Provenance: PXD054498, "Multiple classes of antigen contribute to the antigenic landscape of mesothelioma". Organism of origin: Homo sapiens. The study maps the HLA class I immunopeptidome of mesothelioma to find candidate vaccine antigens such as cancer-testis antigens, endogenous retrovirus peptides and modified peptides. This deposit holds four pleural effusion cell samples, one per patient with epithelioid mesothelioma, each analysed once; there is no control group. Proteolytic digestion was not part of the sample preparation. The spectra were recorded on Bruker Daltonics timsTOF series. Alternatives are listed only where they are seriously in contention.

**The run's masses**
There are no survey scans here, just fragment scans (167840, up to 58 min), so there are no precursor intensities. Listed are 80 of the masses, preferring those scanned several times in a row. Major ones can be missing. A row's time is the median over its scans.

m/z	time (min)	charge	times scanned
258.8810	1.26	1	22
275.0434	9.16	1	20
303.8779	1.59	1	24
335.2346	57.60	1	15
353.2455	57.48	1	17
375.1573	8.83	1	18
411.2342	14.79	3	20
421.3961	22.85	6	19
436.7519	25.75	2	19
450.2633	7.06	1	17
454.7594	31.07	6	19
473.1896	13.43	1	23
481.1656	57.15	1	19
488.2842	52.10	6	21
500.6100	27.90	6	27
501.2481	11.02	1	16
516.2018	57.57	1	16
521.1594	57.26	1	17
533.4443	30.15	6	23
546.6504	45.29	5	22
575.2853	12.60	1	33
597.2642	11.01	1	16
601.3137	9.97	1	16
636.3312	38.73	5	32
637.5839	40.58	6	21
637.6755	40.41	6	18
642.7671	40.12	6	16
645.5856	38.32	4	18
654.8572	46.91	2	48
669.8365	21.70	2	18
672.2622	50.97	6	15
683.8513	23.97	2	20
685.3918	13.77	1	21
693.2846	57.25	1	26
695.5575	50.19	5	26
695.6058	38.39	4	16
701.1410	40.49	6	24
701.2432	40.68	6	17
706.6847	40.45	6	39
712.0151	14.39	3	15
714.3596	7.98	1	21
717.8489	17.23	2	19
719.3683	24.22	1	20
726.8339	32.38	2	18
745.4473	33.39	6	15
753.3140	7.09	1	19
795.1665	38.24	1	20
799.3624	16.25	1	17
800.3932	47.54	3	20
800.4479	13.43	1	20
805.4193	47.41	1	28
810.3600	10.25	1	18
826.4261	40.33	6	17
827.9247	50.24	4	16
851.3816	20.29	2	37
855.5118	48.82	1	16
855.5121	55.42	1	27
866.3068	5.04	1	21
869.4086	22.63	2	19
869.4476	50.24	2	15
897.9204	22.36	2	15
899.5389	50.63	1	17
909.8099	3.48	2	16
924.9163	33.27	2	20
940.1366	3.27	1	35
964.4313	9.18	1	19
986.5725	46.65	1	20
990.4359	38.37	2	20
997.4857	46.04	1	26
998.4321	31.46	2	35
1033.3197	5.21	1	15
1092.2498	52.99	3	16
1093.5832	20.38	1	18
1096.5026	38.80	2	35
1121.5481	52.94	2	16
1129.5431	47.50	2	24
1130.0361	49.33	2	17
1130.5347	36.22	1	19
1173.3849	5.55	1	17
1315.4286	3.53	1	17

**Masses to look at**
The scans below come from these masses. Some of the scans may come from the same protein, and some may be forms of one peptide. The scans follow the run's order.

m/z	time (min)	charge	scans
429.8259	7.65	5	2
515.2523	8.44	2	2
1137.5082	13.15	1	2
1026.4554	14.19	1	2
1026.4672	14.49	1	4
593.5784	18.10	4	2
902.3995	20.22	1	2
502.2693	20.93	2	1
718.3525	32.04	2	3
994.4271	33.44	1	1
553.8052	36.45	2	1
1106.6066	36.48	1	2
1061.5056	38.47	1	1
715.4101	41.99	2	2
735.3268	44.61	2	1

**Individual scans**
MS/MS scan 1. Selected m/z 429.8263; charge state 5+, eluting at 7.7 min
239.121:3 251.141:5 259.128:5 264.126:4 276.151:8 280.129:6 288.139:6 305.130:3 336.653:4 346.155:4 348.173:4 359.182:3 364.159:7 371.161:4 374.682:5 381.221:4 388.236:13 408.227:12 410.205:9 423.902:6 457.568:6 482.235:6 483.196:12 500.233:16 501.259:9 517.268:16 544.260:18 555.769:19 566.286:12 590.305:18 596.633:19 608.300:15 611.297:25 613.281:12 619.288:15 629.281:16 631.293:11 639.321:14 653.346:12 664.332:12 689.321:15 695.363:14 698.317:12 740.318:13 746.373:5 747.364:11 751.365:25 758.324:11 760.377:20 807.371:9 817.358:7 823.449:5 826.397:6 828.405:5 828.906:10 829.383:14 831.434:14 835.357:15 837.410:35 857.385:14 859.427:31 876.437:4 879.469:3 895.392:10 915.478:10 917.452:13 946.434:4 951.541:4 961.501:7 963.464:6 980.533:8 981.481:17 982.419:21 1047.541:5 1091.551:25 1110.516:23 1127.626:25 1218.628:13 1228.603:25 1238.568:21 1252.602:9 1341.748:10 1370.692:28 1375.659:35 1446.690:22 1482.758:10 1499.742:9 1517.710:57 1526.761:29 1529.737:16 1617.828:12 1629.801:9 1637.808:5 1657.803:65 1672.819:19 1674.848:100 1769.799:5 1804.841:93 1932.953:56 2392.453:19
Top hit: VIKMGVAAHKKSHEESHKE, 0.99
Protein: Protein S100-A8 (S100A8, P05109)
Fragment assignments:
  259.128 y2-NH3
  276.151 y2
  288.139 internal MGV
  371.161 y6-NH3 2+
  408.227 internal AAHK
  482.235 y4-H2O
  483.196 y8-NH3 2+
  500.233 y4
  555.769 y9 2+
  611.297 y5-H2O
  629.281 y5
  740.318 y6-H2O
  758.324 y6
  823.449 b15 2+
  828.405 y15-H2O 2+
  828.906 y15-NH3 2+
  837.410 y15 2+
  895.392 y7
  982.419 y8
  1110.516 y9
  1238.568 y10
  1375.659 y11
  1446.690 y12
  1499.742 y13-H2O
  1517.710 y13
  1804.841 y16
  1932.953 y17

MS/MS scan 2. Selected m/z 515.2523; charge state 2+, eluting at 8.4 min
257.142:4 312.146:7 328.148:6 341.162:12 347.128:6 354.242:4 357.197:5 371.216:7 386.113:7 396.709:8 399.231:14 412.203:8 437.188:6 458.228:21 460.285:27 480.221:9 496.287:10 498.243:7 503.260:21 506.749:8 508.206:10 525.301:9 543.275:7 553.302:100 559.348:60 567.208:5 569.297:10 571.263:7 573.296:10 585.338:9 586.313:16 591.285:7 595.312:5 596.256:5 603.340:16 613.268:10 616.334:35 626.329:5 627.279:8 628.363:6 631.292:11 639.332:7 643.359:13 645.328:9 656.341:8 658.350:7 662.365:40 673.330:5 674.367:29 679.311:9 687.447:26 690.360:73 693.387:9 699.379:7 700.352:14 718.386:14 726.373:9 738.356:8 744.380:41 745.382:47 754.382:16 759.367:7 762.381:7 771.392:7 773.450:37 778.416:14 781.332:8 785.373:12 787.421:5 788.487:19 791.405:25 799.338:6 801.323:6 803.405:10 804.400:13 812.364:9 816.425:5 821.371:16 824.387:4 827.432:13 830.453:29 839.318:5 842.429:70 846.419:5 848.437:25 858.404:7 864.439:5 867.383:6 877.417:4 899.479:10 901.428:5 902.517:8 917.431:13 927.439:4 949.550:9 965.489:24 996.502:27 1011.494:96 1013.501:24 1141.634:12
Top hit: RELPGHTGY, 0.99
Protein: Guanine nucleotide-binding protein subunit beta-4 (GNB4, Q9HAV0) (or a close relative)
Fragment assignments:
  399.231 b3
  496.287 b4
  506.749 parent-NH3 2+
  553.302 b5
  613.268 y6-H2O
  631.292 y6
  662.365 a6
  673.330 b6-NH3
  690.360 b6
  726.373 y7-H2O
  744.380 y7
  791.405 b7
  830.453 b8-H2O
  848.437 b8

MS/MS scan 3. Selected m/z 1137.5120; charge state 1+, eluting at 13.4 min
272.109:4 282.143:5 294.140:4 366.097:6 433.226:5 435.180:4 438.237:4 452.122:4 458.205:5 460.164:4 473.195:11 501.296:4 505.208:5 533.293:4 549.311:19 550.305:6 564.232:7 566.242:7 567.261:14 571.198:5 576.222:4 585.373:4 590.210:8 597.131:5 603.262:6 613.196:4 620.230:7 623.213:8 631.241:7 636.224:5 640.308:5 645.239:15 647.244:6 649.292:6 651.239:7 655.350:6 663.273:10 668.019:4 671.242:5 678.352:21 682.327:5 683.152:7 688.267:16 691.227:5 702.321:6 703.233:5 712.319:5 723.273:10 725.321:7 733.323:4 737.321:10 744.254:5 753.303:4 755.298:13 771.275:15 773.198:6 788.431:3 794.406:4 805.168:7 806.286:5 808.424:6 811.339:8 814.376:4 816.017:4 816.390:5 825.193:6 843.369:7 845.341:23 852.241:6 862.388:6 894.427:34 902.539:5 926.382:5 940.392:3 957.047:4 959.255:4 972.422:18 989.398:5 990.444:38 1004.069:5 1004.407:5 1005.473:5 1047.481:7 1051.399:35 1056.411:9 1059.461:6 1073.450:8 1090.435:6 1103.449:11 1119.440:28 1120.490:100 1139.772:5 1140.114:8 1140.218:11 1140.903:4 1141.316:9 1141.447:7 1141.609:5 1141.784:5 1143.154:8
Top hit: NESEEVRQF, 0.99
Protein: Calpain small subunit 1 (CAPNS1, P04632)
Fragment assignments:
  294.140 y2
  460.164 b4
  549.311 y4
  550.305 y4 isotope
  571.198 b5-H2O
  671.242 b6-NH3
  678.352 y5
  688.267 b6
  894.427 y7
  972.422 b8
  1120.490 parent-NH3

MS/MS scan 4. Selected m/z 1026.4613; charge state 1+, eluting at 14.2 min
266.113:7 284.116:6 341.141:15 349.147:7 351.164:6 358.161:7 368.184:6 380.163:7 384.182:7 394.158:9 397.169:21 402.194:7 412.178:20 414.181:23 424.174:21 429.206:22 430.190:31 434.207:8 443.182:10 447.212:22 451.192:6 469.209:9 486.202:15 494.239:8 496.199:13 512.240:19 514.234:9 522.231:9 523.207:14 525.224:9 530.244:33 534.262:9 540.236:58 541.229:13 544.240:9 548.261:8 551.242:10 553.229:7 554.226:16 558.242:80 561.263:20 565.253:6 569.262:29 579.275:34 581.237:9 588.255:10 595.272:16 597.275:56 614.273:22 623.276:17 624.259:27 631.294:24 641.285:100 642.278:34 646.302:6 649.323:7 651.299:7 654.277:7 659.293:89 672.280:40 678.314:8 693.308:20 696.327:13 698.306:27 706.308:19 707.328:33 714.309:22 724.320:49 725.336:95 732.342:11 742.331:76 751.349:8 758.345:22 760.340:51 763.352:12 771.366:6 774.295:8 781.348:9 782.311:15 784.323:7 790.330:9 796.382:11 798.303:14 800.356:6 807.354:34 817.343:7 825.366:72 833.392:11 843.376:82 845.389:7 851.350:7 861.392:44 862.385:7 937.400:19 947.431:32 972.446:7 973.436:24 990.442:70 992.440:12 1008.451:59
Top hit: ETAQQTTTF, 0.99
Protein: Guanine nucleotide-binding protein subunit beta-4 (GNB4, Q9HAV0)
Fragment assignments:
  368.184 y3
  402.194 a4
  412.178 b4-H2O
  429.206 internal TAQQ
  430.190 b4
  469.209 y4
  530.244 a5
  540.236 b5-H2O
  541.229 b5-NH3
  558.242 b5
  579.275 y5-H2O
  597.275 y5
  631.294 a6
  641.285 b6-H2O
  642.278 b6-NH3
  659.293 b6
  707.328 y6-H2O
  725.336 y6
  732.342 a7
  742.331 b7-H2O
  760.340 b7
  796.382 y7
  833.392 a8
  843.376 b8-H2O
  861.392 b8
  862.385 b8 isotope
  1008.451 parent-H2O

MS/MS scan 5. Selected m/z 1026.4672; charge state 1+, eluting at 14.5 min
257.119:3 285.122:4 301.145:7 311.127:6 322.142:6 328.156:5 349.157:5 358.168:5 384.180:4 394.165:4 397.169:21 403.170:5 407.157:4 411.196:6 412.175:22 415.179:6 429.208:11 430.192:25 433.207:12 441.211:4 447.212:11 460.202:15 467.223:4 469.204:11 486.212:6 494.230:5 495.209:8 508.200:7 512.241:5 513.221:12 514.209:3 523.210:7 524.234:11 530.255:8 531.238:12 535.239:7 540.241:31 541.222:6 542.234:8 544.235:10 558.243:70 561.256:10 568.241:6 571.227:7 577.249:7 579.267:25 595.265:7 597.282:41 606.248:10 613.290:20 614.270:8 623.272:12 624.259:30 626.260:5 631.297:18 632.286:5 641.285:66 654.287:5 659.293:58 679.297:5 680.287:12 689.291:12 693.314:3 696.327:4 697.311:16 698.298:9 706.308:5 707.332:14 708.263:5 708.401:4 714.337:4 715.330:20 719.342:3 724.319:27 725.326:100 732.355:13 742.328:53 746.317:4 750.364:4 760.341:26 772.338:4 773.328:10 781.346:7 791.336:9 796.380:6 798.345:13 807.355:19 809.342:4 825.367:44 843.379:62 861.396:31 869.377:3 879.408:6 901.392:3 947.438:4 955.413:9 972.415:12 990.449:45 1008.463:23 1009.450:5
The same precursor as scan 4 and at about the same time. Recurring here: scan 4's b4, b5, b6, b7, b8, y5, y6 and y7.
Top hit: ETAQQTTTF, 0.99
Protein: Guanine nucleotide-binding protein subunit beta-4 (GNB4, Q9HAV0)
Fragment assignments:
  257.119 internal QQ
  301.145 internal TAQ
  328.156 internal AQQ
  358.168 internal QQT
  412.175 b4-H2O
  429.208 internal TAQQ
  430.192 b4
  530.255 a5
  540.241 b5-H2O
  541.222 b5-NH3
  558.243 b5
  579.267 y5-H2O
  597.282 y5
  631.297 a6
  641.285 b6-H2O
  659.293 b6
  707.332 y6-H2O
  725.326 y6
  732.355 a7
  742.328 b7-H2O
  760.341 b7
  796.380 y7
  843.379 b8-H2O
  861.396 b8
  879.408 y8-H2O
  1008.463 parent-H2O
  1009.450 parent-NH3

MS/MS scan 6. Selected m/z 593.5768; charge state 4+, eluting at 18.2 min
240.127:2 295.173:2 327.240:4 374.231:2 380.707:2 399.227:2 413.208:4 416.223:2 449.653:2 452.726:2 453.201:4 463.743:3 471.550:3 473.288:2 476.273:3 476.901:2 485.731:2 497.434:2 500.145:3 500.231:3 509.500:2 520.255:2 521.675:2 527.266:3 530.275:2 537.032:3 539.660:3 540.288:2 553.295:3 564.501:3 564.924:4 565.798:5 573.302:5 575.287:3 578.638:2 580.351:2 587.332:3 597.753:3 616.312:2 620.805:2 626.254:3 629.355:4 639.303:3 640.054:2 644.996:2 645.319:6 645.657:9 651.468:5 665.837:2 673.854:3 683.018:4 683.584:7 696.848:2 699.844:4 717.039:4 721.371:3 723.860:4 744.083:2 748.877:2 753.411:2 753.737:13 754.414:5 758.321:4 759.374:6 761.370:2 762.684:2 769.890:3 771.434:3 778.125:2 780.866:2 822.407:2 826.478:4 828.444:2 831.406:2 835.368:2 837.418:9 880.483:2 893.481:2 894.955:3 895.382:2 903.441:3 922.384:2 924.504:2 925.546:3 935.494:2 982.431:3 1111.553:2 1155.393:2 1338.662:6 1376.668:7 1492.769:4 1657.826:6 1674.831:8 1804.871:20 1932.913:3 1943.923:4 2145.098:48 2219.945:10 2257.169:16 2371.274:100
Relative to scan 1, the neutral mass is about 226.18 Da heavier. Shared peaks include scan 1's y4, y6, y7, y8, y15 2+, y16 and y17.
Top hit: ILVIKMGVAAHKKSHEESHKE, 0.99
Protein: Protein S100-A8 (S100A8, P05109)
Fragment assignments:
  413.208 y3
  500.231 y4
  537.032 y19 4+
  644.996 y17 3+
  723.860 y12 2+
  753.411 y20 3+
  758.321 y6
  759.374 y13 2+
  828.444 y15-H2O 2+
  837.418 y15 2+
  895.382 y7
  982.431 y8
  1804.871 y16
  1932.913 y17
  2145.098 y19
  2371.274 parent

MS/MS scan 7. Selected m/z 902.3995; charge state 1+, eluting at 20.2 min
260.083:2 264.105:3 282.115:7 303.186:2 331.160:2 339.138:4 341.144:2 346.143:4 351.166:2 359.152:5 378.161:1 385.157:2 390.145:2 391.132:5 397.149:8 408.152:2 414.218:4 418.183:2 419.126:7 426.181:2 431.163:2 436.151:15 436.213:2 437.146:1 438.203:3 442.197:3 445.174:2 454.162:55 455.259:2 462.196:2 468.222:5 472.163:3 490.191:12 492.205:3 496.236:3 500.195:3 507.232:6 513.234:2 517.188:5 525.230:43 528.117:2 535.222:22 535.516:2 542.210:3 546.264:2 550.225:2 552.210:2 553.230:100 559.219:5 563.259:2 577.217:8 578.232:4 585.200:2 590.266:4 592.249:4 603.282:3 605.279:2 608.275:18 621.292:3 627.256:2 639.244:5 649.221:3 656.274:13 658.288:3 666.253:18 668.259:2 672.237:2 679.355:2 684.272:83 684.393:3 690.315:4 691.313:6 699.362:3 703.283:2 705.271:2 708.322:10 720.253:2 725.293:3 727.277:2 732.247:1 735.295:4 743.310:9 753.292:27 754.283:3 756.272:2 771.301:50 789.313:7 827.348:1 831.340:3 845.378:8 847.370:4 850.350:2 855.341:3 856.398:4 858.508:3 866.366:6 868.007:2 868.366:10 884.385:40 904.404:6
Top hit: GHSGDVMSL, 0.99
Protein: Guanine nucleotide-binding protein subunit beta-4 (GNB4, Q9HAV0) (or a close relative)
Fragment assignments:
  260.083 internal SGD
  282.115 b3
  339.138 b4
  346.143 internal DVM
  359.152 internal SGDV
  397.149 internal HSGD
  436.151 b5-H2O
  454.162 b5
  525.230 a6
  535.222 b6-H2O
  546.264 y5-H2O
  553.230 b6
  603.282 y6-H2O
  621.292 y6
  656.274 a7
  666.253 b7-H2O
  684.272 b7
  690.315 y7-H2O
  708.322 y7
  743.310 a8
  753.292 b8-H2O
  754.283 b8-H2O isotope
  771.301 b8
  827.348 y8-H2O
  845.378 y8
  884.385 parent-H2O

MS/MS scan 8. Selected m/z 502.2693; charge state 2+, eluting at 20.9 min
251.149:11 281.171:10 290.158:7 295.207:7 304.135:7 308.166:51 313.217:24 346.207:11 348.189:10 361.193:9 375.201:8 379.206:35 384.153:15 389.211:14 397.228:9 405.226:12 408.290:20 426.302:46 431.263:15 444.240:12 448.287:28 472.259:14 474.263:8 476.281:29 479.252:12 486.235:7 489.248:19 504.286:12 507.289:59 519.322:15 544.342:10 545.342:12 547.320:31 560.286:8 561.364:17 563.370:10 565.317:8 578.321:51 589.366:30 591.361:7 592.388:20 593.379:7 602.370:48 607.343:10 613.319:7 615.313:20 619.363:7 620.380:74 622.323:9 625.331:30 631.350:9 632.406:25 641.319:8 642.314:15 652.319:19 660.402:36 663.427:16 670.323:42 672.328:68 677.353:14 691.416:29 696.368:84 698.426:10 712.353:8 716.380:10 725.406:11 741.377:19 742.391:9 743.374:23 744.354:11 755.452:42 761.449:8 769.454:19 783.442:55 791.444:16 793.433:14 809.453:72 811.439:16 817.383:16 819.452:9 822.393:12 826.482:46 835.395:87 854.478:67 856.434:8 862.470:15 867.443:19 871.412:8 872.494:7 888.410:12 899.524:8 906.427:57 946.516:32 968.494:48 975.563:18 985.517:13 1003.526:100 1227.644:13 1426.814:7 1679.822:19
Top hit: GHLAKIYAM, 0.99
Protein: Guanine nucleotide-binding protein subunit beta-4 (GNB4, Q9HAV0) (or a close relative)
Fragment assignments:
  290.158 b3-H2O
  308.166 b3
  313.217 internal LAK
  348.189 internal IYA
  361.193 b4-H2O
  379.206 b4
  384.153 y3
  405.226 y7 2+
  426.302 internal LAKI
  476.281 internal AKIY
  507.289 b5
  592.388 a6
  602.370 b6-H2O
  620.380 b6
  625.331 y5
  696.368 y6
  755.452 a7
  783.442 b7
  809.453 y7
  826.482 a8
  854.478 b8
  946.516 y8
  1003.526 parent

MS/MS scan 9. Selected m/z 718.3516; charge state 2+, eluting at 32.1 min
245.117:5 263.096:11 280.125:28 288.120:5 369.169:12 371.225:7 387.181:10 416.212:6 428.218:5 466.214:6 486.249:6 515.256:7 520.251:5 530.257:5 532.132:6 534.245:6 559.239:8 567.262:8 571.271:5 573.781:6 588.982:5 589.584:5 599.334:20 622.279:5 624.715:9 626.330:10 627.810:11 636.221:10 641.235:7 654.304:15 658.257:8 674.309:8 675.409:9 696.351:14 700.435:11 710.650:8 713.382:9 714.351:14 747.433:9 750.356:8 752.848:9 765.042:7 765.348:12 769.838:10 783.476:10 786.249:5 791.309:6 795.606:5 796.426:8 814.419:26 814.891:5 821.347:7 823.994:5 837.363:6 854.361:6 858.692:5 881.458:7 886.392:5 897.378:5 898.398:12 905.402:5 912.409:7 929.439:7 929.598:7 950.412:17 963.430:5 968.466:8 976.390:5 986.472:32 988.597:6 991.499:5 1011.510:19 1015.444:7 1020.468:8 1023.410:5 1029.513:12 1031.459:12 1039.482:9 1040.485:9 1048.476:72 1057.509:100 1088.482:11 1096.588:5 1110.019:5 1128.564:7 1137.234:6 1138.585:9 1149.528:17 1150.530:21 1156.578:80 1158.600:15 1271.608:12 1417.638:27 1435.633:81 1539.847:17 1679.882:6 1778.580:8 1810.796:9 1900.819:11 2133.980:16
Top hit: KELDINTDGAVNF, 0.99
Protein: Protein S100-A8 (S100A8, P05109)
Fragment assignments:
  263.096 y2-NH3
  280.125 y2
  371.225 b3
  486.249 b4
  520.251 b10-H2O 2+
  599.334 b5
  622.279 y6
  696.351 b6-NH3
  713.382 b6
  796.426 b7-H2O
  814.419 b7
  837.363 y8
  912.409 b8-NH3
  929.439 b8
  968.466 b9-H2O
  986.472 b9
  1029.513 a10
  1039.482 b10-H2O
  1040.485 b10-NH3
  1057.509 b10
  1128.564 a11
  1138.585 b11-H2O
  1156.578 b11

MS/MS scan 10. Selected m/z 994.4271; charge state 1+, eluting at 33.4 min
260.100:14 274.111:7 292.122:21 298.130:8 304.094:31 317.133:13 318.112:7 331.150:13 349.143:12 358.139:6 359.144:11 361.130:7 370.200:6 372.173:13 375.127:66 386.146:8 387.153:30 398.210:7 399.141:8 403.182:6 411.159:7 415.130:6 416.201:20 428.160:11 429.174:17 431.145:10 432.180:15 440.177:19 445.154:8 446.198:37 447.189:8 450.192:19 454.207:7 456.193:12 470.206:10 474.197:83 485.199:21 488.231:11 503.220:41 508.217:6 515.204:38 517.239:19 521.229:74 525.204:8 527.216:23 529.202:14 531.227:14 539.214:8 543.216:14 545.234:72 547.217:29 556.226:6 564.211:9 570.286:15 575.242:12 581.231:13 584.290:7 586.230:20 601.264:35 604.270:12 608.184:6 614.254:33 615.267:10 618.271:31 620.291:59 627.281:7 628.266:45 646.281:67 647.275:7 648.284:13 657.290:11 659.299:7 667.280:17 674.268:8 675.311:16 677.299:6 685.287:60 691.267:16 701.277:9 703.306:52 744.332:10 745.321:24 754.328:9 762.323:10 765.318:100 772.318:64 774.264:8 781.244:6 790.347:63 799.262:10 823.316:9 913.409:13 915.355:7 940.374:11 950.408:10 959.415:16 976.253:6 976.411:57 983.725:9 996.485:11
Top hit: DGMAVATGSW, 0.99
Protein: Guanine nucleotide-binding protein subunit beta-4 (GNB4, Q9HAV0) (or a close relative)
Fragment assignments:
  260.100 internal GMA
  274.111 y2-H2O
  292.122 y2
  304.094 b3
  349.143 y3
  375.127 b4
  432.180 y4-H2O
  446.198 a5
  450.192 y4
  456.193 b5-H2O
  474.197 b5
  503.220 y5-H2O
  517.239 a6
  521.229 y5
  527.216 b6-H2O
  545.234 b6
  620.291 y6
  628.266 b7-H2O
  646.281 b7
  647.275 b7 isotope
  675.311 a8
  685.287 b8-H2O
  703.306 b8
  772.318 b9-H2O
  790.347 b9
  976.411 parent-H2O

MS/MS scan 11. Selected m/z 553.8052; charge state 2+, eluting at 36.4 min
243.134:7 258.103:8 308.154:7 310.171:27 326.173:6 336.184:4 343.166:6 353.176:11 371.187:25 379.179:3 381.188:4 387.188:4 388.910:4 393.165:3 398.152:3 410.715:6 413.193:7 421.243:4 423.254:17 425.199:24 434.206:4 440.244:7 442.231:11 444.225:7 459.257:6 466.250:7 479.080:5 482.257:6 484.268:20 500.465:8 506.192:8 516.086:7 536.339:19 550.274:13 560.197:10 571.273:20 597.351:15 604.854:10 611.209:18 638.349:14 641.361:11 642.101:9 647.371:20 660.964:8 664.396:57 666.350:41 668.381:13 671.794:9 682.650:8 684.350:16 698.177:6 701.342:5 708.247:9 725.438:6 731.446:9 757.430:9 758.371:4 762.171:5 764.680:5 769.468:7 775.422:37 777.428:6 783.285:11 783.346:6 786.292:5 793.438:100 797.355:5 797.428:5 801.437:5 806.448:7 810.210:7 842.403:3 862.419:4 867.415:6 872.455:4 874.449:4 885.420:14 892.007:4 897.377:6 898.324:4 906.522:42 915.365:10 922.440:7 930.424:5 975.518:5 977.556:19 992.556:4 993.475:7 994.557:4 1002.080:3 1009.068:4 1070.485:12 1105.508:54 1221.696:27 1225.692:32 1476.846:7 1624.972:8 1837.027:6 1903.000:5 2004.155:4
Top hit: EAIEQILKY, 0.99
Protein: Protein SHQ1 homolog (SHQ1, Q6PI26)
Fragment assignments:
  310.171 y2
  353.176 internal IEQ-H2O
  371.187 internal IEQ
  423.254 y3
  425.199 b4-H2O
  442.231 internal AIEQ
  484.268 internal IEQI
  536.339 y4
  647.371 y5-NH3
  664.396 y5
  684.350 b6
  775.422 y6-H2O
  793.438 y6
  797.428 b7
  906.522 y7
  977.556 y8

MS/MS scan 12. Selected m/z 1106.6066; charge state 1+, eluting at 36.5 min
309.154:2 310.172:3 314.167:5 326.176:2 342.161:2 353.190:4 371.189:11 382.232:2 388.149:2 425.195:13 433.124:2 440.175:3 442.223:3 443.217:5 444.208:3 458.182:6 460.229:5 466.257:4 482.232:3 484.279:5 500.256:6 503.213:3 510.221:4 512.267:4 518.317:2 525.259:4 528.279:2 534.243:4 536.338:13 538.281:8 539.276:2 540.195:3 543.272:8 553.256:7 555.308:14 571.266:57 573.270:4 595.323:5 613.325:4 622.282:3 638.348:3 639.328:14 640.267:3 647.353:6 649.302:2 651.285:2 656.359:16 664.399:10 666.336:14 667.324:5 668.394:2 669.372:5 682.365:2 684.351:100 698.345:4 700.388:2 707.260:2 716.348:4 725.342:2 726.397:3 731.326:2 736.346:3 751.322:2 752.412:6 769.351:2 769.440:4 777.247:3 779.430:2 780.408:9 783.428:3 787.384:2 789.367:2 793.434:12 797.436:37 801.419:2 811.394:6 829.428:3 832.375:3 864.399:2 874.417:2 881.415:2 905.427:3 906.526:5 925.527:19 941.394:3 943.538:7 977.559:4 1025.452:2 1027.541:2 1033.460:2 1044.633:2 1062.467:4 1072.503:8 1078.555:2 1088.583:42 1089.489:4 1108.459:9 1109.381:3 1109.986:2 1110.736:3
Same neutral mass as scan 11, at another charge and at about the same time. Recurring here: that scan's b6, b7, y2, y4, y5, y6, y7 and y8.
Top hit: EAIEQILKY, 0.95
Protein: Protein SHQ1 homolog (SHQ1, Q6PI26)
Fragment assignments:
  310.172 y2
  314.167 b3
  371.189 internal IEQ
  425.195 b4-H2O
  442.223 internal AIEQ
  443.217 b4
  484.279 internal IEQI
  536.338 y4
  543.272 a5
  553.256 b5-H2O
  571.266 b5
  656.359 a6
  664.399 y5
  666.336 b6-H2O
  667.324 b6-NH3
  684.351 b6
  769.440 a7
  779.430 b7-H2O
  780.408 b7-NH3
  793.434 y6
  797.436 b7
  906.526 y7
  925.527 b8
  977.559 y8
  1088.583 parent-H2O

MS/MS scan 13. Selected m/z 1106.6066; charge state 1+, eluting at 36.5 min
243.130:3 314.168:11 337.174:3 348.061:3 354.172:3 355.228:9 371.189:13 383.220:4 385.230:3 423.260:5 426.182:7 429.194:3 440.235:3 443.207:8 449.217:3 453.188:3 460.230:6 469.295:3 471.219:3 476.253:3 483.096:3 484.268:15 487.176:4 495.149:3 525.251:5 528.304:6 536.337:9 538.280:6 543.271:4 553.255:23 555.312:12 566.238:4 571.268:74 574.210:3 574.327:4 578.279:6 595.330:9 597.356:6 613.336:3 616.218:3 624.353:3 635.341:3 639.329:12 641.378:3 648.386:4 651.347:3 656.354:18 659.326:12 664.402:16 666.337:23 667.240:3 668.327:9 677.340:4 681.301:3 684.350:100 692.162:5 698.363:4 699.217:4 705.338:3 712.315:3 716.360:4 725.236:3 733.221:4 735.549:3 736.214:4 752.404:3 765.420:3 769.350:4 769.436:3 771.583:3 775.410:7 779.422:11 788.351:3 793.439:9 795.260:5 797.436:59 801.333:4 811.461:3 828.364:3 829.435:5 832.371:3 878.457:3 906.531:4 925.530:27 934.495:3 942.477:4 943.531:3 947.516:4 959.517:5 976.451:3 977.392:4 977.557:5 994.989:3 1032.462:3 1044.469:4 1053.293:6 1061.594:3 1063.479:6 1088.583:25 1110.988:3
The same precursor as scan 12 and at about the same time. The peaks in common include scan 12's b6, b7, b8, y4, y5, y6, y7 and y8.
Top hit: EAIEQILKY, 0.90; ALEEQLLKY, 0.05
Different peptides fit this precursor.
Protein: Protein SHQ1 homolog (SHQ1, Q6PI26)
Fragment assignments, assuming the first:
  243.130 internal IE
  314.168 b3
  355.228 internal QIL
  371.189 internal IEQ
  423.260 y3
  443.207 b4
  484.268 internal IEQI
  536.337 y4
  543.271 a5
  553.255 b5-H2O
  571.268 b5
  656.354 a6
  664.402 y5
  666.337 b6-H2O
  684.350 b6
  769.436 a7
  779.422 b7-H2O
  793.439 y6
  797.436 b7
  906.531 y7
  925.530 b8
  977.557 y8
  1088.583 parent-H2O

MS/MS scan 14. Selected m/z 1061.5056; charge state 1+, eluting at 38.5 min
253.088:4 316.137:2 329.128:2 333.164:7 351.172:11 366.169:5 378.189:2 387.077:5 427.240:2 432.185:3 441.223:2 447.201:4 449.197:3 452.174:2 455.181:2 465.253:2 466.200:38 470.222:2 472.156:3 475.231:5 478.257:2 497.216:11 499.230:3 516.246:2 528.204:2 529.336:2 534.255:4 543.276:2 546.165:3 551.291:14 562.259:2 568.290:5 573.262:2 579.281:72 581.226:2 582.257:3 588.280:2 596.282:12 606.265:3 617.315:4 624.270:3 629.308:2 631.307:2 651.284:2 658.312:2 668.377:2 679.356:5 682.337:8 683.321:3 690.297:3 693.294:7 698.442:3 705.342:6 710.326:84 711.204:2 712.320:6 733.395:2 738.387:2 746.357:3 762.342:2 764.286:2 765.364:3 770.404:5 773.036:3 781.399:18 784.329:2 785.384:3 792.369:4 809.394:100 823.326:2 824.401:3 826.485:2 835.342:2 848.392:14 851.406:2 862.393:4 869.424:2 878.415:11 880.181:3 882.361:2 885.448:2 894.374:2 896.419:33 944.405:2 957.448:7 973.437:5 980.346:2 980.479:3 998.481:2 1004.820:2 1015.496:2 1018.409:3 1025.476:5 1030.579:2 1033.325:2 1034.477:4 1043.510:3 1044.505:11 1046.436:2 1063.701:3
Top hit: NVHDIMVSF, 0.99
Protein: Protein SHQ1 homolog (SHQ1, Q6PI26)
Fragment assignments:
  253.088 internal HD
  351.172 b3
  366.169 internal HDI
  466.200 b4
  497.216 internal HDIM
  551.291 a5
  562.259 b5-NH3
  579.281 b5
  682.337 a6
  693.294 b6-NH3
  710.326 b6
  781.399 a7
  792.369 b7-NH3
  809.394 b7
  848.392 y7
  878.415 b8-H2O
  896.419 b8
  1043.510 parent-H2O

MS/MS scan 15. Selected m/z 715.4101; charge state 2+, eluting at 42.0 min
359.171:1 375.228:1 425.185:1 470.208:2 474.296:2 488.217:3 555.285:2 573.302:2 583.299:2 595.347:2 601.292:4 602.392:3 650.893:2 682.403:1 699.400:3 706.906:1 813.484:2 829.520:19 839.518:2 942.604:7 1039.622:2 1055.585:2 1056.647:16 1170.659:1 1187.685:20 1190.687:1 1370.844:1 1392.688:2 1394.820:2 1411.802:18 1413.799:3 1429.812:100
Top hit: ELMNILNKVVTR, 0.99
Protein: Calpain small subunit 1 (CAPNS1, P04632)
Fragment assignments:
  359.171 internal LMN
  375.228 y3
  470.208 b4-H2O
  474.296 y4
  488.217 b4
  573.302 a5
  583.299 b5-H2O
  601.292 b5
  602.392 y5
  650.893 y11 2+
  699.400 y6-NH3
  706.906 parent-NH3 2+
  829.520 y7
  942.604 y8
  1039.622 y9-NH3
  1055.585 b9
  1056.647 y9
  1170.659 y10-NH3
  1187.685 y10
  1429.812 parent

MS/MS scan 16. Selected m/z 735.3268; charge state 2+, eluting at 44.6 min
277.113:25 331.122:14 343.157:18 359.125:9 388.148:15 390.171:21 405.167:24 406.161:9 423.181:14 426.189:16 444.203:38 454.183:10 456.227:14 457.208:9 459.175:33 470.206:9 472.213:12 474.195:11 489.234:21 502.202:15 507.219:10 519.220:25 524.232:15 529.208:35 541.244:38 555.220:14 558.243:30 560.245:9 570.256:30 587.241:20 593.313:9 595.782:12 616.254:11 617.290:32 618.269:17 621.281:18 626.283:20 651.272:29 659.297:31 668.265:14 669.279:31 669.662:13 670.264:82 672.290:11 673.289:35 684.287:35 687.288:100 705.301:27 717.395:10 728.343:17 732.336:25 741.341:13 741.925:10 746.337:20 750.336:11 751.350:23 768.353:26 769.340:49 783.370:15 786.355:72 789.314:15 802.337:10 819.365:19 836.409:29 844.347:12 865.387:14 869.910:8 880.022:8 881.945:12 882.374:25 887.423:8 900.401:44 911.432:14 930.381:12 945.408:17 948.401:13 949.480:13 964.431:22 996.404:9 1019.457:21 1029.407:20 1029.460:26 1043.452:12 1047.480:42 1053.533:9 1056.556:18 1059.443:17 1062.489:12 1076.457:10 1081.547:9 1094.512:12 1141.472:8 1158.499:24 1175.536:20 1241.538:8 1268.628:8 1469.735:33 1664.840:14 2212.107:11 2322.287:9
Top hit: DINTDGAVNFQEF, 0.99
Protein: Protein S100-A8 (S100A8, P05109)
Fragment assignments:
  277.113 y2-H2O
  331.122 internal NTD
  343.157 b3
  388.148 internal NTDG
  390.171 internal NFQ
  405.167 y3-H2O
  406.161 y3-NH3
  423.181 y3
  426.189 b4-H2O
  444.203 b4
  519.220 internal NFQE
  541.244 b5-H2O
  570.256 y4
  616.254 b6
  659.297 a7
  669.279 b7-H2O
  670.264 b7-NH3
  684.287 y5
  687.288 b7
  768.353 b8-H2O
  769.340 b8-NH3
  783.370 y6
  786.355 b8
  836.409 y7-H2O
  882.374 b9-H2O
  900.401 b9
  911.432 y8
  1029.460 b10-H2O
  1047.480 b10
  1158.499 b11-NH3
  1175.536 b11
  1241.538 y11

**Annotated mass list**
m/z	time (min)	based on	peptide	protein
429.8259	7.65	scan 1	VIKMGVAAHKKSHEESHKE	S100A8
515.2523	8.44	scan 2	RELPGHTGY	GNB4 (or a close relative)
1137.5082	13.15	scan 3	NESEEVRQF	CAPNS1
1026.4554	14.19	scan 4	ETAQQTTTF	GNB4
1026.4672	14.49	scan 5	ETAQQTTTF	GNB4
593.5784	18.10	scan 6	ILVIKMGVAAHKKSHEESHKE	S100A8
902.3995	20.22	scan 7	GHSGDVMSL	GNB4 (or a close relative)
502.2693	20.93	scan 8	GHLAKIYAM	GNB4 (or a close relative)
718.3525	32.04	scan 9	KELDINTDGAVNF	S100A8
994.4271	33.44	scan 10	DGMAVATGSW	GNB4 (or a close relative)
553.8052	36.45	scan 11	EAIEQILKY	SHQ1
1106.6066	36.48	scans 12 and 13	EAIEQILKY	SHQ1
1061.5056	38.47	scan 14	NVHDIMVSF	SHQ1
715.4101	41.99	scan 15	ELMNILNKVVTR	CAPNS1
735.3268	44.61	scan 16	DINTDGAVNFQEF	S100A8

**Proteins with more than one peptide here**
- Scans 1, 6, 9 and 16: 4 peptides of Protein S100-A8 (S100A8, P05109). These scans cover residues 56-71 and 73-93 of its 93 residues.
- Scans 2, 4, 5, 7, 8 and 10: 5 peptides of Guanine nucleotide-binding protein subunit beta-4 (GNB4, Q9HAV0). These scans cover residues 53-61, 137-145, 172-180, 182-190 and 323-332 of its 340 residues. 4 of the peptides could also come from a close relative.
- Scans 3 and 15: 2 peptides of Calpain small subunit 1 (CAPNS1, P04632). These scans cover residues 93-101 and 119-130 of its 268 residues.
- Scans 11, 12, 13 and 14: 2 peptides of Protein SHQ1 homolog (SHQ1, Q6PI26). These scans cover residues 207-215 and 316-324 of its 577 residues.